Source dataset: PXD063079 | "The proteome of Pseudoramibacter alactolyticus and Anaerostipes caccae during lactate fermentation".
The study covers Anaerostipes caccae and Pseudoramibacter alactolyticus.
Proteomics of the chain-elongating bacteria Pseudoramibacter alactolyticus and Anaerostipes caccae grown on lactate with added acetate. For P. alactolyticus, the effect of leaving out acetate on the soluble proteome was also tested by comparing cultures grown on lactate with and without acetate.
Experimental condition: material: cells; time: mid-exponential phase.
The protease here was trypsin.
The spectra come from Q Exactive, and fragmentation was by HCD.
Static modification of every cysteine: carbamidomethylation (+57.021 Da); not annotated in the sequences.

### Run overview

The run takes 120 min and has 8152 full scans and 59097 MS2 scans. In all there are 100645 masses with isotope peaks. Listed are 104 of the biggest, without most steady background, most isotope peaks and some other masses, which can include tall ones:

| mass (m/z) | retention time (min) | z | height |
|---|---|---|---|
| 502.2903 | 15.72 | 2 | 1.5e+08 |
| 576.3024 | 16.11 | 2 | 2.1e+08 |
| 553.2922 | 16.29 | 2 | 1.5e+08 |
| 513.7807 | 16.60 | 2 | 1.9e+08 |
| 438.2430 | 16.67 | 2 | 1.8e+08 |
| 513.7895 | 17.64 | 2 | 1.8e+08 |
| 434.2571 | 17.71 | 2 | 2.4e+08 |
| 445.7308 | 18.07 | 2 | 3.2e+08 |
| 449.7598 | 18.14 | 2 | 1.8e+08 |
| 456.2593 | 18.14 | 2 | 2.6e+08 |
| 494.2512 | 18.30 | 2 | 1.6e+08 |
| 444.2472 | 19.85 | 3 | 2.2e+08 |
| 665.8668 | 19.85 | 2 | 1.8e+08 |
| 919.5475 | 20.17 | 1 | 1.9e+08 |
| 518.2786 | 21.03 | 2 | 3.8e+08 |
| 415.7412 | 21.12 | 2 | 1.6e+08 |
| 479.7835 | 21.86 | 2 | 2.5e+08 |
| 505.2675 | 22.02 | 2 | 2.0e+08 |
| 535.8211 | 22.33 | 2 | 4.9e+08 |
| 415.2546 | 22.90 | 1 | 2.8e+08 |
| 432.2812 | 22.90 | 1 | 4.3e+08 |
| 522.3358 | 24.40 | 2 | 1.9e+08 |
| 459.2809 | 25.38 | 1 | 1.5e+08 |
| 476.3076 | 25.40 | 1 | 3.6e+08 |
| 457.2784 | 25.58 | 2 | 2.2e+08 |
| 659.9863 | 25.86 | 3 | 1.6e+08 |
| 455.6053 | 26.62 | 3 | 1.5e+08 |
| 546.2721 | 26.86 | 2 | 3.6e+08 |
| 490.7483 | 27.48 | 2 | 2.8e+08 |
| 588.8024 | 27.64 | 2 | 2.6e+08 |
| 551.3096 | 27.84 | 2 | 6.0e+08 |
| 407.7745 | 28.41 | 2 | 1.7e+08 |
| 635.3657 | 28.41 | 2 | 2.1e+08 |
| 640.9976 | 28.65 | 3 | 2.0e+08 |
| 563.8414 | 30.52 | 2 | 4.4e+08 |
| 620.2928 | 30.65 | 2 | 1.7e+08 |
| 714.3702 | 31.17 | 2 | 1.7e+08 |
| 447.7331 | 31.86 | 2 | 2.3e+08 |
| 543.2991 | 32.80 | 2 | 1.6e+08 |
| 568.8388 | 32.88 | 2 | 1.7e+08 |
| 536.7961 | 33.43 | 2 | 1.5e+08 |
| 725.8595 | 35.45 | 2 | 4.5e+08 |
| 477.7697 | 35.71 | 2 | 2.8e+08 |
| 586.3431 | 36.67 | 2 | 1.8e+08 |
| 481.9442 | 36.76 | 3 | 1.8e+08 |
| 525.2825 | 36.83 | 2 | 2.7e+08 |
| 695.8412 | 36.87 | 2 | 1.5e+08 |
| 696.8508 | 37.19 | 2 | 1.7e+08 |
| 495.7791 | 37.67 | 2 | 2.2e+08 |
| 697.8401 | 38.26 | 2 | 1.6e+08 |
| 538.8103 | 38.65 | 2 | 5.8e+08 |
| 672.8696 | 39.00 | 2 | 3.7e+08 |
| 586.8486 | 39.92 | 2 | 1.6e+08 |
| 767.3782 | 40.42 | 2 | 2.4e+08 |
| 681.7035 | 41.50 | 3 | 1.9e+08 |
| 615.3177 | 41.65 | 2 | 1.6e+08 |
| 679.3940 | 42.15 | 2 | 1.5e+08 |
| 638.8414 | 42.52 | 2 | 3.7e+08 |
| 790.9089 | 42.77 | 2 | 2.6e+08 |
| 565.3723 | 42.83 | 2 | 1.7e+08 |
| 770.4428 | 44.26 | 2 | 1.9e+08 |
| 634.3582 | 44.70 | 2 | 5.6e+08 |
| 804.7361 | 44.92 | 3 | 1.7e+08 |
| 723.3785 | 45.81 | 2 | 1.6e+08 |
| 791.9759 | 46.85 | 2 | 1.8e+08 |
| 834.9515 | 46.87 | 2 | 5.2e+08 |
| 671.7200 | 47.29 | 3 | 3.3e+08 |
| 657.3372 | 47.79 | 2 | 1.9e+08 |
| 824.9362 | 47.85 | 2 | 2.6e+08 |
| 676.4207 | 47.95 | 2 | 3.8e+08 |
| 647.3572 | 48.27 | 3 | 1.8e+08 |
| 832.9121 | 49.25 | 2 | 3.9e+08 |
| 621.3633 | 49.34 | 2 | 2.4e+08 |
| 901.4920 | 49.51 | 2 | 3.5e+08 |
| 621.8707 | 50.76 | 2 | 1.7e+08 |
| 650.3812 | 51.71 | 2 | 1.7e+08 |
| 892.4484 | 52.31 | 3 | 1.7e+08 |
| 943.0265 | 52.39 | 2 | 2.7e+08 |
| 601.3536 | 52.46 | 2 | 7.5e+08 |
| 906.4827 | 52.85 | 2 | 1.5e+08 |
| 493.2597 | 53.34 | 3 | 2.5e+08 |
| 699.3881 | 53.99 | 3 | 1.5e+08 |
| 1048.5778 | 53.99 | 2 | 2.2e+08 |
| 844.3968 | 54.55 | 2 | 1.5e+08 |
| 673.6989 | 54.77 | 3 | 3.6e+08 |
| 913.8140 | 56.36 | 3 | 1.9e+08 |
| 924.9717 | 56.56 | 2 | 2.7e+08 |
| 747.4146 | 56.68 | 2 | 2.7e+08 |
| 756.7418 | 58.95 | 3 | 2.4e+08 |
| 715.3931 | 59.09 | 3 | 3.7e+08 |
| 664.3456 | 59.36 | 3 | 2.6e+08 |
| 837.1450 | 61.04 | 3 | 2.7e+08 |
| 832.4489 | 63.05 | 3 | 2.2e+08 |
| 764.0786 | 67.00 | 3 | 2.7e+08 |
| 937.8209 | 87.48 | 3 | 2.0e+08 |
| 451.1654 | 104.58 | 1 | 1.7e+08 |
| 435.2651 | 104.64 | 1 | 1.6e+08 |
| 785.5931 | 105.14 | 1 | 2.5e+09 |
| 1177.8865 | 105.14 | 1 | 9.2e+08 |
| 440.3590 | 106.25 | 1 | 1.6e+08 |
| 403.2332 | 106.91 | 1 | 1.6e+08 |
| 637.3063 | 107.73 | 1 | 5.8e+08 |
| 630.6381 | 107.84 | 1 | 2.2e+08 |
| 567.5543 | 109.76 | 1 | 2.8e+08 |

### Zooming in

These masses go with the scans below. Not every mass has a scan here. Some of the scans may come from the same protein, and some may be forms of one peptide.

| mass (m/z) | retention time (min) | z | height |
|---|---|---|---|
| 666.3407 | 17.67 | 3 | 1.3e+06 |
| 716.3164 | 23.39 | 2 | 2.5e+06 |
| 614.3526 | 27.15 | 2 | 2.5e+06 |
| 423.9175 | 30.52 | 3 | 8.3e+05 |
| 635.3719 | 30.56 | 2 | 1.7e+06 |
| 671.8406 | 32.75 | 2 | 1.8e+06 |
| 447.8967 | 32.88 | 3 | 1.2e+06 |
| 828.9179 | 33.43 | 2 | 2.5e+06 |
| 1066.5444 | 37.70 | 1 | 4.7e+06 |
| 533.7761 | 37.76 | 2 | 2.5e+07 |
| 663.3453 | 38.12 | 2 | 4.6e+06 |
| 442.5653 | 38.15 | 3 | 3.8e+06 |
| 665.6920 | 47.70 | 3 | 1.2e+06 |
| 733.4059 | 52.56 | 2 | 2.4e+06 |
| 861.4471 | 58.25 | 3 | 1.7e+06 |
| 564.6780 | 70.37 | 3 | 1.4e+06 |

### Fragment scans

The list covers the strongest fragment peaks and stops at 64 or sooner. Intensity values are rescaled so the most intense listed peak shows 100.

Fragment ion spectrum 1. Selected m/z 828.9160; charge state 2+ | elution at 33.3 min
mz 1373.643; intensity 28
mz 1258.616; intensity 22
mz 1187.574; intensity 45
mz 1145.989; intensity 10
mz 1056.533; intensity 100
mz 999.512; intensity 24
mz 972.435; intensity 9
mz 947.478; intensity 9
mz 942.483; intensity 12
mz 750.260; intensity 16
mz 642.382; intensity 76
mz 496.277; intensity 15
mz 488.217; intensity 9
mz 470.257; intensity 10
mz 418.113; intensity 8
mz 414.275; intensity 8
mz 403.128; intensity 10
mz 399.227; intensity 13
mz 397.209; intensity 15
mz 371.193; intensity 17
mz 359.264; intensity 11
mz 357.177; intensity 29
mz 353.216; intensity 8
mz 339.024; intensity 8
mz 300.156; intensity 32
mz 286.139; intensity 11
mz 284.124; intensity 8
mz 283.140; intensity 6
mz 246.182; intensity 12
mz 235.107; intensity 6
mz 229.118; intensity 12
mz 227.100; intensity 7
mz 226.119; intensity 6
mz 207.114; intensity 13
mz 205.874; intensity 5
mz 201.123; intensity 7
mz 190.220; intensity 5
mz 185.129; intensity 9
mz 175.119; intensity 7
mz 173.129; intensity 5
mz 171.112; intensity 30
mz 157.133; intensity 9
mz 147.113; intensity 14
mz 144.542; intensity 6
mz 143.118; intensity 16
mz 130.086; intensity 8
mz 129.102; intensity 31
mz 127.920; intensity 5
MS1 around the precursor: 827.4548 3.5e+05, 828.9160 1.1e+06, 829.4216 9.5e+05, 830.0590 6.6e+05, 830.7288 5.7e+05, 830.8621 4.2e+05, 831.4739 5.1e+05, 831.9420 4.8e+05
Peaks accounted for: 147.113 (y1 +K); 246.182 (y2 +V); 359.264 (y3 +I); 642.382 (y6 +PGE); 942.483 (y9 +DNA); 999.512 (y10 +G); 1056.533 (y11 +G); 1187.574 (y12 +M); 1258.616 (y13 +A); 1373.643 (y14 +D); 171.112 (b2 +VA); 399.227 (b4 +LD); 470.257 (b5 +A); 129.102 (y1-H2O); 130.086 (y1-NH3); 143.118 (a2); 157.133 (internal AL-CO); 185.129 (internal AL); 201.123 (internal LD-CO); 226.119 (internal APG); 229.118 (internal LD); 283.140 (internal NAP); 284.124 (internal PGE); 300.156 (internal ALD); 371.193 (internal ALDA); 397.209 (internal PGEI); 496.277 (internal PGEIV)
Candidate sequences:
1) VALDAMGGDNAPGEIVK [99%]
Source protein: Phosphate acyltransferase (plsX, B0M9W7, Anaerostipes caccae)

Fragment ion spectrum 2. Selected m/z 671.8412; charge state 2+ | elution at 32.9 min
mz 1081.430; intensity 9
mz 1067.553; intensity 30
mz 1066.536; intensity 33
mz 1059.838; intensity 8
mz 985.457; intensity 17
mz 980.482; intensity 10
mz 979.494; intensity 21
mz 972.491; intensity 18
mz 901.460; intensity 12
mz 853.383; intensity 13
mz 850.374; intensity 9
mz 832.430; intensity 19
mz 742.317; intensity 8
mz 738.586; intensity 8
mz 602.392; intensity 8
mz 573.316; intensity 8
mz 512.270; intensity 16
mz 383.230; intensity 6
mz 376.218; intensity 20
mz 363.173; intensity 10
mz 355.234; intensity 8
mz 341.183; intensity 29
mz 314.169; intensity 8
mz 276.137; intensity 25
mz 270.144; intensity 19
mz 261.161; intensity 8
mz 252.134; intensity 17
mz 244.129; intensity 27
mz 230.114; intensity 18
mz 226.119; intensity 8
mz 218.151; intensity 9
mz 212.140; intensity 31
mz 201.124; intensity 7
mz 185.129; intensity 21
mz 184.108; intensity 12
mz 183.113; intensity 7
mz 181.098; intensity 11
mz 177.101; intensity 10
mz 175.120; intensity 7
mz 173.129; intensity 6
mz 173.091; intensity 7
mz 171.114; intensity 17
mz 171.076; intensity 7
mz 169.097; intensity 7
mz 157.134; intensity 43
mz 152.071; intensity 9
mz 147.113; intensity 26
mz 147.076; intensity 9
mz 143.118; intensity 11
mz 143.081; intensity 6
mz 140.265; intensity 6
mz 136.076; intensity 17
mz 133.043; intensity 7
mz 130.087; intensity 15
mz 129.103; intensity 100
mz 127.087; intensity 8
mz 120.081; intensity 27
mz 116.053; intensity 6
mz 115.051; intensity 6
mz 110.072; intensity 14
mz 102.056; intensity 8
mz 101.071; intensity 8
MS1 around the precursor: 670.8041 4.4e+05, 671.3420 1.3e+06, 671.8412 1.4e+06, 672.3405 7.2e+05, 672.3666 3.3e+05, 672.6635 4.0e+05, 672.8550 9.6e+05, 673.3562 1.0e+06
Peaks accounted for: 147.113 (y1 +K); 218.151 (y2 +A); 376.218 (y4 +SA); 602.392 (y6 +LL); 832.430 (y8 +DD); 979.494 (y9 +F); 1066.536 (y10 +S); 276.137 (b2 +M(+15.99)K); 363.173 (b3 +S); 853.383 (b7); 129.103 (y1-H2O); 130.087 (y1-NH3); 201.124 (y2-NH3); 212.140 (b2-CH4SO); 230.114 (internal SAA); 120.081 (immonium F)
Candidate sequences:
1) M(+15.99)KSFDDLLSAAK as its M+1 isotope [99%]
Source protein: DUF4366 domain-containing protein (ANACAC_03697, B0MJ85, Anaerostipes caccae)

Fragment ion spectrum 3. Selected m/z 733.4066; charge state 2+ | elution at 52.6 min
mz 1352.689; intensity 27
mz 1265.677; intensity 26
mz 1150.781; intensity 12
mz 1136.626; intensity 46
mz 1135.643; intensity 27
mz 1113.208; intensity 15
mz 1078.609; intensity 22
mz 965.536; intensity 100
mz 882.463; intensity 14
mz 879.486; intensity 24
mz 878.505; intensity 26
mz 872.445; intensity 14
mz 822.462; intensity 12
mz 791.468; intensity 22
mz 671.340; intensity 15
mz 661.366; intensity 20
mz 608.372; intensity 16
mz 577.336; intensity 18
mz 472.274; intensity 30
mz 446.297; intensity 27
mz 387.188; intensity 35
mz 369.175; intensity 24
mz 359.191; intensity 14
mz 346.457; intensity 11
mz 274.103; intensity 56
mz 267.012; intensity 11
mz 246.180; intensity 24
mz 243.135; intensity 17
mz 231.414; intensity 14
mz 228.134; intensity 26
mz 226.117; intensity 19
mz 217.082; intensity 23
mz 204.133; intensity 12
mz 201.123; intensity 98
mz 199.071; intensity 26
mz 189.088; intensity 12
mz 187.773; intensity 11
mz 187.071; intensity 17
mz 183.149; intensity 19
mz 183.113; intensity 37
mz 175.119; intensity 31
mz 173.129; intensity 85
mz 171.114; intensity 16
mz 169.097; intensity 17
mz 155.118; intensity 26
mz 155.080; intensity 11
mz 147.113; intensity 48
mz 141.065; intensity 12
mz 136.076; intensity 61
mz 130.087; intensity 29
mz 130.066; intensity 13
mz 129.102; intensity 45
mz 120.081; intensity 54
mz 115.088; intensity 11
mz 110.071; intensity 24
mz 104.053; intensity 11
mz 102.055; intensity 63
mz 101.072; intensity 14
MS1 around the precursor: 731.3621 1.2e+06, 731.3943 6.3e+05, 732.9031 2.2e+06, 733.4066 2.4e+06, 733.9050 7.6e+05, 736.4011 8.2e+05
Peaks accounted for: 147.113 (y1 +K); 246.180 (y2 +V); 446.297 (y4 +SI); 577.336 (y5 +M); 791.468 (y7 +TL); 878.505 (y8 +S); 965.536 (y9 +S); 1078.609 (y10 +L); 1135.643 (y11 +G); 201.123 (b2 +LS); 387.188 (b4 +EG); 129.102 (y1-H2O); 130.087 (y1-NH3); 183.113 (b2-H2O); 369.175 (b4-H2O); 173.129 (a2); 359.191 (a4); 274.103 (internal SEG); 102.055 (immonium E); 104.053 (immonium M)
Candidate sequences:
1) LSEGLSSTLMSIVK as its M+1 isotope [99%]
Source protein: Phosphate acyltransferase (plsX, B0M9W7, Anaerostipes caccae)

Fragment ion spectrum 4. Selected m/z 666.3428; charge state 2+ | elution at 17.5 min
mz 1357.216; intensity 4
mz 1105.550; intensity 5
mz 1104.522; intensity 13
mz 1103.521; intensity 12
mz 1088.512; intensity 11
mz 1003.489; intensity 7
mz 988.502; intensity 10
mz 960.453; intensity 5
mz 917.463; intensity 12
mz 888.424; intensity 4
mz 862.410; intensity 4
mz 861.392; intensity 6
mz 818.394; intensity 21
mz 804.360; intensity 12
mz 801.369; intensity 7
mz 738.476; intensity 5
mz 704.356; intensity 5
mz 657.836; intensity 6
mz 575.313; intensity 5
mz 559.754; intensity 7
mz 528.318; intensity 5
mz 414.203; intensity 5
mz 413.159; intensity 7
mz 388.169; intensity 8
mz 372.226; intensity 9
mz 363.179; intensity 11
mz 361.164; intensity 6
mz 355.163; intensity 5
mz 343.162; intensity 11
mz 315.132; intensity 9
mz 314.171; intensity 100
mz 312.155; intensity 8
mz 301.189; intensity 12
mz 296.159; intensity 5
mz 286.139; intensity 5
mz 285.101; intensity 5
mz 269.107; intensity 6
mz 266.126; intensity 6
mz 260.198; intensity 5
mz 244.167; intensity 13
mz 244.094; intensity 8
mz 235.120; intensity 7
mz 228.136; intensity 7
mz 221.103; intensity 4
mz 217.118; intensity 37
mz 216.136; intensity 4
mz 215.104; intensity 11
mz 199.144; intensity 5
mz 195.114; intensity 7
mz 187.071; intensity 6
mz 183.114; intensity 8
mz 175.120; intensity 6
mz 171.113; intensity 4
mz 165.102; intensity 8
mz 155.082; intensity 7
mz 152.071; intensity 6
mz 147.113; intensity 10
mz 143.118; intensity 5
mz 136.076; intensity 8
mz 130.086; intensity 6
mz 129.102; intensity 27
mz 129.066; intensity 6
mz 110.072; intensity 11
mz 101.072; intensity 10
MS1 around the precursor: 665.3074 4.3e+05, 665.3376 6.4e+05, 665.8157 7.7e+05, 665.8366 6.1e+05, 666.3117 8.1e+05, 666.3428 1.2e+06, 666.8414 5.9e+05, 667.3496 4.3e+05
Peaks accounted for: 147.113 (y1 +K); 260.198 (y2 +I); 575.313 (y5 +NSN); 704.356 (y6 +E); 818.394 (y7 +N); 917.463 (y8 +V); 988.502 (y9 +A); 1103.521 (y10 +D); 129.066 (b2 +GA); 228.136 (b3 +V); 343.162 (b4 +D); 414.203 (b5 +A); 129.102 (y1-H2O); 130.086 (y1-NH3); 801.369 (y7-NH3); 101.072 (a2); 286.139 (internal AVD); 1104.522 (y10 M+1)
Candidate sequences:
1) GAVDAVNENSNIK as its M+1 isotope [90%]
Source protein: Phosphate acyltransferase (plsX, B0M9W7, Anaerostipes caccae)

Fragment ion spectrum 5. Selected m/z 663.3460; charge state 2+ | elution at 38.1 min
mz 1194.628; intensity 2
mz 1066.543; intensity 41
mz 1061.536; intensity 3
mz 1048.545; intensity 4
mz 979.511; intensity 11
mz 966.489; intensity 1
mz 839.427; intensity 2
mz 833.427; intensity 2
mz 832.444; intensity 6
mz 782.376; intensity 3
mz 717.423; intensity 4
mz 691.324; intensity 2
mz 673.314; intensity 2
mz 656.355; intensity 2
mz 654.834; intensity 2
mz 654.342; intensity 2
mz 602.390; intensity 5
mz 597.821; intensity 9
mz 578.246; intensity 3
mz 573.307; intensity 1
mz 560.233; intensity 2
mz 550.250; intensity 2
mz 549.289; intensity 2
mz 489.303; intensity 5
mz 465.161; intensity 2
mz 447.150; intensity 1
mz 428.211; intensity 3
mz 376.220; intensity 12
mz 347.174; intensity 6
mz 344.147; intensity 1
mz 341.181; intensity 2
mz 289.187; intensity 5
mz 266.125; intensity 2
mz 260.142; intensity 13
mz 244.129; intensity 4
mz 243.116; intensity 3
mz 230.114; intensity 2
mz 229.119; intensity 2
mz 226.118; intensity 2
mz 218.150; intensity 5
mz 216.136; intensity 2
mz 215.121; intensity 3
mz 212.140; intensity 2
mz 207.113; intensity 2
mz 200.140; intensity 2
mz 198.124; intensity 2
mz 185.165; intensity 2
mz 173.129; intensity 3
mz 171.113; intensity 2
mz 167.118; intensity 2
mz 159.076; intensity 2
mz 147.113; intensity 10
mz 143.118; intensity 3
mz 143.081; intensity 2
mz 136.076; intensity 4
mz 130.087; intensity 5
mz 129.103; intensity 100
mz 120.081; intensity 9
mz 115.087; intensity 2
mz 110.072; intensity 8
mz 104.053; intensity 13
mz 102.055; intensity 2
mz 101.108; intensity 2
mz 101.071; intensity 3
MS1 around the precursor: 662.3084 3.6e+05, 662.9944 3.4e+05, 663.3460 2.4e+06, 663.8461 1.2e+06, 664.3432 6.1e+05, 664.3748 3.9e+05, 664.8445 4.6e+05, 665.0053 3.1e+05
Peaks accounted for: 147.113 (y1 +K); 218.150 (y2 +A); 289.187 (y3 +A); 376.220 (y4 +S); 489.303 (y5 +L); 602.390 (y6 +L); 717.423 (y7 +D); 832.444 (y8 +D); 979.511 (y9 +F); 1066.543 (y10 +S); 1194.628 (y11 +K); 597.821 (y11++); 260.142 (b2 +MK); 347.174 (b3 +S); 129.103 (y1-H2O); 130.087 (y1-NH3); 200.140 (y2-H2O); 1048.545 (y10-H2O); 243.116 (b2-NH3); 654.342 (precursor-H2O++); 654.834 (precursor-NH3++); 115.087 (internal AA-CO); 143.081 (internal AA); 159.076 (internal SA); 198.124 (internal KS-H2O); 216.136 (internal KS); 229.119 (internal DL); 230.114 (internal SAA); 344.147 (internal DDL); 465.161 (internal SFDD); 101.108 (immonium K); 104.053 (immonium M); 120.081 (immonium F)
Candidate sequences:
1) MKSFDDLLSAAK [99%]
Source protein: DUF4366 domain-containing protein (ANACAC_03697, B0MJ85, Anaerostipes caccae)

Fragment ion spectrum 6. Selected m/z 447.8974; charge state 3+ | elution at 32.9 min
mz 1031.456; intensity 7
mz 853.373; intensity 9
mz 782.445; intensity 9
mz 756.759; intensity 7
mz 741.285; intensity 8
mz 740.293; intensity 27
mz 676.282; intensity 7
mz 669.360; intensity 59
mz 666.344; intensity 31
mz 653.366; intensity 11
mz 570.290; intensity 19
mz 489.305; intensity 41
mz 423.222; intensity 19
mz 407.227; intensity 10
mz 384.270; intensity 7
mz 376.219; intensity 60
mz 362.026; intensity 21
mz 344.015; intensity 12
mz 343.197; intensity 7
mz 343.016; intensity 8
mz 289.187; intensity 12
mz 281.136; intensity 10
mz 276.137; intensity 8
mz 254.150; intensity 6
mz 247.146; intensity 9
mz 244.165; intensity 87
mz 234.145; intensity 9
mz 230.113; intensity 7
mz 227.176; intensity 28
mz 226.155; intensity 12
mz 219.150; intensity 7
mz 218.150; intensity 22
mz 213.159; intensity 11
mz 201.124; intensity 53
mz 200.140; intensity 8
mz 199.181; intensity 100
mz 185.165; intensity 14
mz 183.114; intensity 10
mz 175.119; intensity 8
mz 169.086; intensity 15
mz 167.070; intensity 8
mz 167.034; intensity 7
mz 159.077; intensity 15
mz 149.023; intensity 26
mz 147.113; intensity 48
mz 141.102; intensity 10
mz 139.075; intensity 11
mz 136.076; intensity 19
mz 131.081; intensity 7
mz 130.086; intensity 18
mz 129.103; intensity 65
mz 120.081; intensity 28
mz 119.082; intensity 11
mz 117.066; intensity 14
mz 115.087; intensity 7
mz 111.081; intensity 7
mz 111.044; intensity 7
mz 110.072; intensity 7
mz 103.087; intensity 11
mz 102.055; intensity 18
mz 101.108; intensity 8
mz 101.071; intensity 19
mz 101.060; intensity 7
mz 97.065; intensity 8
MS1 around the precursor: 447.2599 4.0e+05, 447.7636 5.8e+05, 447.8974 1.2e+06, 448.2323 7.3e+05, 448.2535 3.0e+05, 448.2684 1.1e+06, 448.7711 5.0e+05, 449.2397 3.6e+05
Compared with scan 5, this peptide measures about 15.99 Da heavier. Recurring here: scan 5's y1, y2, y3, y4 and y5. Shifted by that mass: that scan's b2 to 276.137.
Peaks accounted for: 147.113 (y1 +K); 218.150 (y2 +A); 289.187 (y3 +A); 376.219 (y4 +S); 489.305 (y5 +L); 276.137 (b2 +M(+15.99)K); 740.293 (b6); 853.373 (b7 +L); 129.103 (y1-H2O); 130.086 (y1-NH3); 200.140 (y2-H2O); 201.124 (y2-NH3); 230.113 (internal SAA); 343.197 (internal LSAA); 101.108 (immonium K); 120.081 (immonium F)
Candidate sequences:
1) M(+15.99)KSFDDLLSAAK [99%]
Source protein: DUF4366 domain-containing protein (ANACAC_03697, B0MJ85, Anaerostipes caccae)

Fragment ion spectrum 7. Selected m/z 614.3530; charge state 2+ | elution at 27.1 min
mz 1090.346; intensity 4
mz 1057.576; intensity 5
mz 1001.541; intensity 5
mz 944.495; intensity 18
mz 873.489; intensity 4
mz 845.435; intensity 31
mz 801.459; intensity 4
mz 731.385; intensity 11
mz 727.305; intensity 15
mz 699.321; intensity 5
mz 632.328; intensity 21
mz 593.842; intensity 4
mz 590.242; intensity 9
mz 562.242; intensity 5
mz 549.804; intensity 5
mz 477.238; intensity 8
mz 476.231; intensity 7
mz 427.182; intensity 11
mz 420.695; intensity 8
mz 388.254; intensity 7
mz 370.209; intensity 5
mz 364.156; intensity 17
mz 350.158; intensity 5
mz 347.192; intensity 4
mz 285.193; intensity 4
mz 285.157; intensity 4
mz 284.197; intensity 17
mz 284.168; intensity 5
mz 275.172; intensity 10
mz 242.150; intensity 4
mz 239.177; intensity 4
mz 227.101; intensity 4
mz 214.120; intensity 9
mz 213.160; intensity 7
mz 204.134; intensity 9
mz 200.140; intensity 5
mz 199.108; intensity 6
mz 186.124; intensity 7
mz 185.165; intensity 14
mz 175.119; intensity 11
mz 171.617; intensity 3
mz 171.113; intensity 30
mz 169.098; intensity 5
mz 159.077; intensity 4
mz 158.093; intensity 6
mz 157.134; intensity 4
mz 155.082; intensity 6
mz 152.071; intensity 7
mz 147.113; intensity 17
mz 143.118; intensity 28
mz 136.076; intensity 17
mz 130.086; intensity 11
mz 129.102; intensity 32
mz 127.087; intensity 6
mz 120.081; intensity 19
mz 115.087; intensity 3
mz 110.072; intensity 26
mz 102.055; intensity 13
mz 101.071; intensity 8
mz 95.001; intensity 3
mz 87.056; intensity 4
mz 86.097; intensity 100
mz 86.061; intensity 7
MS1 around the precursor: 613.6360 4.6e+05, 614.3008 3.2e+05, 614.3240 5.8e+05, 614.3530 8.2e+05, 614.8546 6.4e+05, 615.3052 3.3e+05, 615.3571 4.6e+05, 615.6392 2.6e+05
Peaks accounted for: 147.113 (y1 +K); 347.192 (y3 +EA); 476.231 (y4 +E); 632.328 (y6 +GV); 731.385 (y7 +V); 845.435 (y8 +N); 944.495 (y9 +V); 1057.576 (y10 +I); 171.113 (b2 +VA); 284.197 (b3 +I); 129.102 (y1-H2O); 130.086 (y1-NH3); 200.140 (y2-H2O); 143.118 (a2); 185.165 (internal IV-CO); 186.124 (internal VN-CO); 213.160 (internal IV); 214.120 (internal VN); 370.209 (internal VNVG); 86.097 (immonium L/I); 87.056 (immonium N); 102.055 (immonium E)
Candidate sequences:
1) VAIVNVGVEEAK [99%]
Source protein: Phosphate acyltransferase (plsX, B0M9W7, Anaerostipes caccae)

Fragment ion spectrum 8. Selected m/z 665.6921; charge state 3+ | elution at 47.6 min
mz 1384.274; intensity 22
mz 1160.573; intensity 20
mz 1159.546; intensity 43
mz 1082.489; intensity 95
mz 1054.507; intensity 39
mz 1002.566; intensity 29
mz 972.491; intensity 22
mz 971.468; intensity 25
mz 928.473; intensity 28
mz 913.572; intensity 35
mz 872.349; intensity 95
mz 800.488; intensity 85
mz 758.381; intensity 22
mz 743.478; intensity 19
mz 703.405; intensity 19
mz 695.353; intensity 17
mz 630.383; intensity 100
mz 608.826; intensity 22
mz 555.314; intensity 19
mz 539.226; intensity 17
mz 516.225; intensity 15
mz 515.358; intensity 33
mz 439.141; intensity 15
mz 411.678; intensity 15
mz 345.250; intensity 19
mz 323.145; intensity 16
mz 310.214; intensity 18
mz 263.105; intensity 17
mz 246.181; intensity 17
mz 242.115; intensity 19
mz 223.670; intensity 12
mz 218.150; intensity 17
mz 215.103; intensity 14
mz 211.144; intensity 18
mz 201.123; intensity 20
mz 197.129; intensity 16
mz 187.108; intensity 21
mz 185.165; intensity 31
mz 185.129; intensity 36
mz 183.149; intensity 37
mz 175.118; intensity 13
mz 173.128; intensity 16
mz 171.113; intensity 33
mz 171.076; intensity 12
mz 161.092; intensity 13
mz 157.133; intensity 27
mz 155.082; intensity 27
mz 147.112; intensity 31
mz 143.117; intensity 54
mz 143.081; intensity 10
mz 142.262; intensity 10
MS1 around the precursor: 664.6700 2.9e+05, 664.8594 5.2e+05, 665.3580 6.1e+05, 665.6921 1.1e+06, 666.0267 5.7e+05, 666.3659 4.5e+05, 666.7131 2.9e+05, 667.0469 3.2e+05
Peaks accounted for: 147.112 (y1 +K); 246.181 (y2 +V); 345.250 (y3 +V); 173.128 (y3++); 515.358 (y5 +GL); 630.383 (y6 +N(+0.98)); 743.478 (y7 +L); 800.488 (y8 +G); 913.572 (y9 +L); 263.105 (b2 +FD); 872.349 (b9); 1082.489 (b11 +PL); 323.145 (internal HGGA)
Candidate sequences:
1) FDASEHGGAPLLGLN(+0.98)GLVVK [99%]
Source protein: Phosphate acyltransferase (plsX, B0M9W7, Anaerostipes caccae)

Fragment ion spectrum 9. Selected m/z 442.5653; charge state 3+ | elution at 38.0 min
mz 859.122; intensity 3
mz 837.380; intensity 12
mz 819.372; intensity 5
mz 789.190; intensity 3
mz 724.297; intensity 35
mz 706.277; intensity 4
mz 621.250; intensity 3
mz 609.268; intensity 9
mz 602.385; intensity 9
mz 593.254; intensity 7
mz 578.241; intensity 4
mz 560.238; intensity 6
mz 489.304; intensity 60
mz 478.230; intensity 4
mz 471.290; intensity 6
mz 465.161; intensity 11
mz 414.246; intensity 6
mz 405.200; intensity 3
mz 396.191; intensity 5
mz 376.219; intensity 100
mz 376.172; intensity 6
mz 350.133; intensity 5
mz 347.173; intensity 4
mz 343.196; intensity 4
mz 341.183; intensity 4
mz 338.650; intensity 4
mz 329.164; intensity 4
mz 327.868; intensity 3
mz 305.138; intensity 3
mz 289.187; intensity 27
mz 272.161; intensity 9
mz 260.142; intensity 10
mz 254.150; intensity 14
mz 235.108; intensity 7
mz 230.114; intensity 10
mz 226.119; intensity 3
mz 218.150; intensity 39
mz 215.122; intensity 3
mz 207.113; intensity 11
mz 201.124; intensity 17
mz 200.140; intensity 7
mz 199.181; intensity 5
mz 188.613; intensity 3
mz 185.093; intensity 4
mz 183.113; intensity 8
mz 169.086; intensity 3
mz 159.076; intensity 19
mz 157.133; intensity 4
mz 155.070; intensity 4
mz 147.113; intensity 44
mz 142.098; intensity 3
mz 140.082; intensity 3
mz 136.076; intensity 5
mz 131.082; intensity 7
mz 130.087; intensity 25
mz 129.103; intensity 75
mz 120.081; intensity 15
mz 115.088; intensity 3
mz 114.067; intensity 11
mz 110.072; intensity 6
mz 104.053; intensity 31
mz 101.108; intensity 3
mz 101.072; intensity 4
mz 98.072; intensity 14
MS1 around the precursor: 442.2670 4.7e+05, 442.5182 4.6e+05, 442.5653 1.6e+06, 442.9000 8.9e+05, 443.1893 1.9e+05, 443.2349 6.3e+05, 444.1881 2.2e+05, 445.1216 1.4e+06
Same neutral mass as scan 5, at another charge and at about the same time. Shared peaks include that scan's b2, b3, y1, y2, y3, y4, y5 and y6.
Peaks accounted for: 147.113 (y1 +K); 218.150 (y2 +A); 289.187 (y3 +A); 376.219 (y4 +S); 188.613 (y4++); 489.304 (y5 +L); 602.385 (y6 +L); 260.142 (b2 +MK); 347.173 (b3 +S); 609.268 (b5 +FD); 305.138 (b5++); 724.297 (b6 +D); 837.380 (b7 +L); 129.103 (y1-H2O); 130.087 (y1-NH3); 200.140 (y2-H2O); 201.124 (y2-NH3); 272.161 (y3-NH3); 471.290 (y5-H2O); 329.164 (b3-H2O); 819.372 (b7-H2O); 131.082 (internal SA-CO); 159.076 (internal SA); 207.113 (internal SF-CO); 230.114 (internal SAA); 235.108 (internal SF); 343.196 (internal LSAA); 350.133 (internal SFD); 465.161 (internal SFDD); 478.230 (internal KSFD); 101.108 (immonium K); 104.053 (immonium M); 120.081 (immonium F)
Candidate sequences:
1) MKSFDDLLSAAK [99%]
Source protein: DUF4366 domain-containing protein (ANACAC_03697, B0MJ85, Anaerostipes caccae)

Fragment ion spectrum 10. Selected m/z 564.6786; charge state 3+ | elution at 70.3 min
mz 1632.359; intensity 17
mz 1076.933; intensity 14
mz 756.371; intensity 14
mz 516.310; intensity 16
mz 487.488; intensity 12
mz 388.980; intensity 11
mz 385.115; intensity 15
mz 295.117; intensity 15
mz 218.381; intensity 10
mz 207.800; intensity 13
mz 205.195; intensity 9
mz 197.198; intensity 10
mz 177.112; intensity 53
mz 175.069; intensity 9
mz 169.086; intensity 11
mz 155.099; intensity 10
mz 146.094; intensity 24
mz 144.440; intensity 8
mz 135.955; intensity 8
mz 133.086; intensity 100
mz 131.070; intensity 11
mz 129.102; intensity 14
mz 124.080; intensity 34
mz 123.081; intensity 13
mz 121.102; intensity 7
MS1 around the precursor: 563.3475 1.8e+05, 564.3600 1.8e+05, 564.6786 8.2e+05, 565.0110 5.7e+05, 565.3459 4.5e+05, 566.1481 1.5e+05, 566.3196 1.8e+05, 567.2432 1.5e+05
Peaks accounted for: no assignments
Candidate sequences: no reliable match

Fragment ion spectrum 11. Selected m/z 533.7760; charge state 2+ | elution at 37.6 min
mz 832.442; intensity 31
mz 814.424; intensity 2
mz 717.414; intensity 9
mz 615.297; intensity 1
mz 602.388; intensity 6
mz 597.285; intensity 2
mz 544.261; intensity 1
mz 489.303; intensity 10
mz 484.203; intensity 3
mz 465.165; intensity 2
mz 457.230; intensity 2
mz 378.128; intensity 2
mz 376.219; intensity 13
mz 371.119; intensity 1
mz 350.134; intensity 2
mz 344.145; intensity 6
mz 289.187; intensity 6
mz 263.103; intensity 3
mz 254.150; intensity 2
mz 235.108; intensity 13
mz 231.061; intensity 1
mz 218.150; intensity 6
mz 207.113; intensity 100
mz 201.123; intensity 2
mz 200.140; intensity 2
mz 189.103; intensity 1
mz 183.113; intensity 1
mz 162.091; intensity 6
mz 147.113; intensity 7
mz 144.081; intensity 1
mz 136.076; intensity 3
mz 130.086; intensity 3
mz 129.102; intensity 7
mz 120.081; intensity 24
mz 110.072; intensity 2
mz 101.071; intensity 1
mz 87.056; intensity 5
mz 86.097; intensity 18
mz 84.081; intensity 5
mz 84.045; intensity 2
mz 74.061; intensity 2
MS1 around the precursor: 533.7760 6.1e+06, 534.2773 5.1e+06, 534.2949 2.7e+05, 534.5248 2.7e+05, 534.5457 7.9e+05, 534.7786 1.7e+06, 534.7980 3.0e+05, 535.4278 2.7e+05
Relative to scan 9, the neutral mass is about 259.14 Da lighter. Recurring here: scan 9's y1, y2, y3, y4, y5 and y6. Shifted by that mass: that scan's b5 to 350.134 (b3 here), b6 to 465.165 (b4 here).
Peaks accounted for: 147.113 (y1 +K); 218.150 (y2 +A); 289.187 (y3 +A); 376.219 (y4 +S); 489.303 (y5 +L); 602.388 (y6 +L); 717.414 (y7 +D); 832.442 (y8 +D); 235.108 (b2 +SF); 350.134 (b3 +D); 465.165 (b4 +D); 129.102 (y1-H2O); 130.086 (y1-NH3); 200.140 (y2-H2O); 201.123 (y2-NH3); 814.424 (y8-H2O); 207.113 (a2); 231.061 (internal DD); 263.103 (internal FD); 344.145 (internal DDL); 378.128 (internal FDD); 457.230 (internal DDLL); 84.081 (immonium K-NH3); 86.097 (immonium L/I); 120.081 (immonium F)
Candidate sequences:
1) SFDDLLSAAK [99%]
Source protein: DUF4366 domain-containing protein (ANACAC_03697, B0MJ85, Anaerostipes caccae)

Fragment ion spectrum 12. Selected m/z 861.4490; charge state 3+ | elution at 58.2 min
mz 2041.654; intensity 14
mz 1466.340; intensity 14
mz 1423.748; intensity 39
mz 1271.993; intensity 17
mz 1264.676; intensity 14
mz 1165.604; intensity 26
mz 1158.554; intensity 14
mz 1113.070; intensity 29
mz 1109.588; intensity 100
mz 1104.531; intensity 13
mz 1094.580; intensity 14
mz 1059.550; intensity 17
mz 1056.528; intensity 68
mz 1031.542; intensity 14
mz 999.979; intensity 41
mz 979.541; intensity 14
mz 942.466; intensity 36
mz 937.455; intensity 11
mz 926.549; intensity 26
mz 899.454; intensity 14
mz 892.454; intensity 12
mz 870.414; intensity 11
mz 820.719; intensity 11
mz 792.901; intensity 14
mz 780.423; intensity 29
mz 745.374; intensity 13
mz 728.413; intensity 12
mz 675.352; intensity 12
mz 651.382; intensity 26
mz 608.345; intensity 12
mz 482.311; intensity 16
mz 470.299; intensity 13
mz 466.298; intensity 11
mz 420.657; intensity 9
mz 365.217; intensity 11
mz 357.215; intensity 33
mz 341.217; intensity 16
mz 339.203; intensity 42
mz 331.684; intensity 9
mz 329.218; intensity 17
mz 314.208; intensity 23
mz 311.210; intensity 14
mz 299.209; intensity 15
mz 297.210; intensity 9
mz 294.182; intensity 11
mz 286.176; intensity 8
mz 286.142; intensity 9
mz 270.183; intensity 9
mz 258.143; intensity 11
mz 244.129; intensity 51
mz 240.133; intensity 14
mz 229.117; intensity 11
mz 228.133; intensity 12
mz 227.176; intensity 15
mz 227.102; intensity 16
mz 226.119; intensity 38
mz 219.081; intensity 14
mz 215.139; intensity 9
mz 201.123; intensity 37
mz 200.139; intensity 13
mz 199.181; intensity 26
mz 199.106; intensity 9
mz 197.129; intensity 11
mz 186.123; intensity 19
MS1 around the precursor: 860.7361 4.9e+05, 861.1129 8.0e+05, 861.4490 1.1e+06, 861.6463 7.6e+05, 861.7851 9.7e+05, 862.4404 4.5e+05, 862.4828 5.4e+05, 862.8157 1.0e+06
Peaks accounted for: 365.217 (y3 +FAK); 1109.588 (y9); 1423.748 (y12 +DAK); 942.466 (y17++); 999.979 (y18++ +D); 1056.528 (y19++ +I); 1113.070 (y20++ +I); 244.129 (b3 +GVS); 357.215 (b4 +L); 470.299 (b5 +I); 200.139 (y2-H2O); 201.123 (y2-NH3); 226.119 (b3-H2O); 339.203 (b4-H2O); 329.218 (a4); 199.106 (internal PE-CO); 199.181 (internal LI-CO); 227.102 (internal PE); 227.176 (internal LI); 229.117 (internal ID); 314.208 (internal SLI); 745.374 (internal PEYLLE)
Candidate sequences:
1) GVSLIIDSGANMDAKPEYLLEFAK as its M+1 isotope [90%]
Source protein: Phosphate acyltransferase (plsX, B0M9W7, Anaerostipes caccae)

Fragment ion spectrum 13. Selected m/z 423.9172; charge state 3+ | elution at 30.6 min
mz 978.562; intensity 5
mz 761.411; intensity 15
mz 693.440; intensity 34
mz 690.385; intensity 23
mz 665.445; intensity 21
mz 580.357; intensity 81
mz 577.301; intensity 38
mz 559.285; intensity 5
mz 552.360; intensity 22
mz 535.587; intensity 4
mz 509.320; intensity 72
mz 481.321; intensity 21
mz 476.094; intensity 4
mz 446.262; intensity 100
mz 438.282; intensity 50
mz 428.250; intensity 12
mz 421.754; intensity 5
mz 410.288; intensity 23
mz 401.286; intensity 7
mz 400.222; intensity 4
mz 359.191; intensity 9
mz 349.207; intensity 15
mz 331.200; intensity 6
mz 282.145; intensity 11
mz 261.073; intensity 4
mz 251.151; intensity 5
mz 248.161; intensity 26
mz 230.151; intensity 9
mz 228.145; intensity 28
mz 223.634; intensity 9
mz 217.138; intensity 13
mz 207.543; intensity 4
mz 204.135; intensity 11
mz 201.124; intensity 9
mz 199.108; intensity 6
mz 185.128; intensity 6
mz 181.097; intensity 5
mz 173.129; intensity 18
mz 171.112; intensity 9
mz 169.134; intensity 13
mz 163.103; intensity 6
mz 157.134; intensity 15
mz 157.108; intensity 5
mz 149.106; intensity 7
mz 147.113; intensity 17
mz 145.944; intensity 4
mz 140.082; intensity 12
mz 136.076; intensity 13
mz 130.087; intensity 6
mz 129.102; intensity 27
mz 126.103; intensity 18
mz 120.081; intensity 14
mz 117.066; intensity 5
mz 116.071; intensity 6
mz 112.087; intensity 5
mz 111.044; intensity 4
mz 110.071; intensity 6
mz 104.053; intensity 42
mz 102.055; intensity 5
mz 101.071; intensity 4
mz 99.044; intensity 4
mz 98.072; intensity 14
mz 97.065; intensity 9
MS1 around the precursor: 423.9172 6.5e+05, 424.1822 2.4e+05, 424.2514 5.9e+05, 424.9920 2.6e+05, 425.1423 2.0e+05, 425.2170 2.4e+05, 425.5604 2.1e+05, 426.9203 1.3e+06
Peaks accounted for: 147.113 (y1 +K); 248.161 (y2 +T); 349.207 (y3 +T); 446.262 (y4 +P); 223.634 (y4++); 577.301 (y5 +M); 690.385 (y6 +L); 228.145 (b2 +RA); 163.103 (b3++ +P); 438.282 (b4 +L); 509.320 (b5 +A); 580.357 (b6 +A); 693.440 (b7 +L); 129.102 (y1-H2O); 130.087 (y1-NH3); 230.151 (y2-H2O); 116.071 (y2-NH3++); 331.200 (y3-H2O); 428.250 (y4-H2O); 410.288 (a4); 481.321 (a5); 552.360 (a6); 665.445 (a7); 157.134 (internal LA-CO); 171.112 (internal PT-CO); 181.097 (internal PT-H2O); 185.128 (internal LA); 199.108 (internal PT); 104.053 (immonium M); 112.087 (immonium R-NH3)
Candidate sequences:
1) RAPLAALMPTTK [99%]
Source protein: Phosphate acyltransferase (plsX, B0M9W7, Anaerostipes caccae)

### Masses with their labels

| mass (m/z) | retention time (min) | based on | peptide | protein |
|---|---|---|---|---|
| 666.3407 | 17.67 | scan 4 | GAVDAVNENSNIK as its M+1 isotope | plsX |
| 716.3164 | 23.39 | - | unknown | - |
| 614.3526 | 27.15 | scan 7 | VAIVNVGVEEAK | plsX |
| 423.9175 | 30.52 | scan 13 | RAPLAALMPTTK | plsX |
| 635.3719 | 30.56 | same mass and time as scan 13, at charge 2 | RAPLAALMPTTK | plsX |
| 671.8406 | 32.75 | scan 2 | M(+15.99)KSFDDLLSAAK as its M+1 isotope | DUF4366 domain-containing protein (B0MJ85) |
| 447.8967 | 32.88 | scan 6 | M(+15.99)KSFDDLLSAAK | DUF4366 domain-containing protein (B0MJ85) |
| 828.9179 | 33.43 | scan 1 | VALDAMGGDNAPGEIVK | plsX |
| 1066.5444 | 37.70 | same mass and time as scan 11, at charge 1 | SFDDLLSAAK | DUF4366 domain-containing protein (B0MJ85) |
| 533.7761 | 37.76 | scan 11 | SFDDLLSAAK | DUF4366 domain-containing protein (B0MJ85) |
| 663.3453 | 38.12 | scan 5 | MKSFDDLLSAAK | DUF4366 domain-containing protein (B0MJ85) |
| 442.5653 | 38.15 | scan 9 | MKSFDDLLSAAK | DUF4366 domain-containing protein (B0MJ85) |
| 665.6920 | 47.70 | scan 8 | FDASEHGGAPLLGLN(+0.98)GLVVK | plsX |
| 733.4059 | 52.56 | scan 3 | LSEGLSSTLMSIVK as its M+1 isotope | plsX |
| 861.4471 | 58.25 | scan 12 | GVSLIIDSGANMDAKPEYLLEFAK as its M+1 isotope | plsX |
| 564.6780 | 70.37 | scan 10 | unknown | - |

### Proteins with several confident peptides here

- Scans 1, 3, 4, 7, 8, 12 and 13: 7 peptides of Phosphate acyltransferase (plsX, B0M9W7, Anaerostipes caccae). These scans cover residues 7-36, 127-162, 179-190, 240-253 and 280-299 of its 336 residues.
- Scans 2, 5, 6, 9 and 11: 2 peptides of DUF4366 domain-containing protein (ANACAC_03697, B0MJ85, Anaerostipes caccae). These scans cover residues 1-12 of its 87 residues.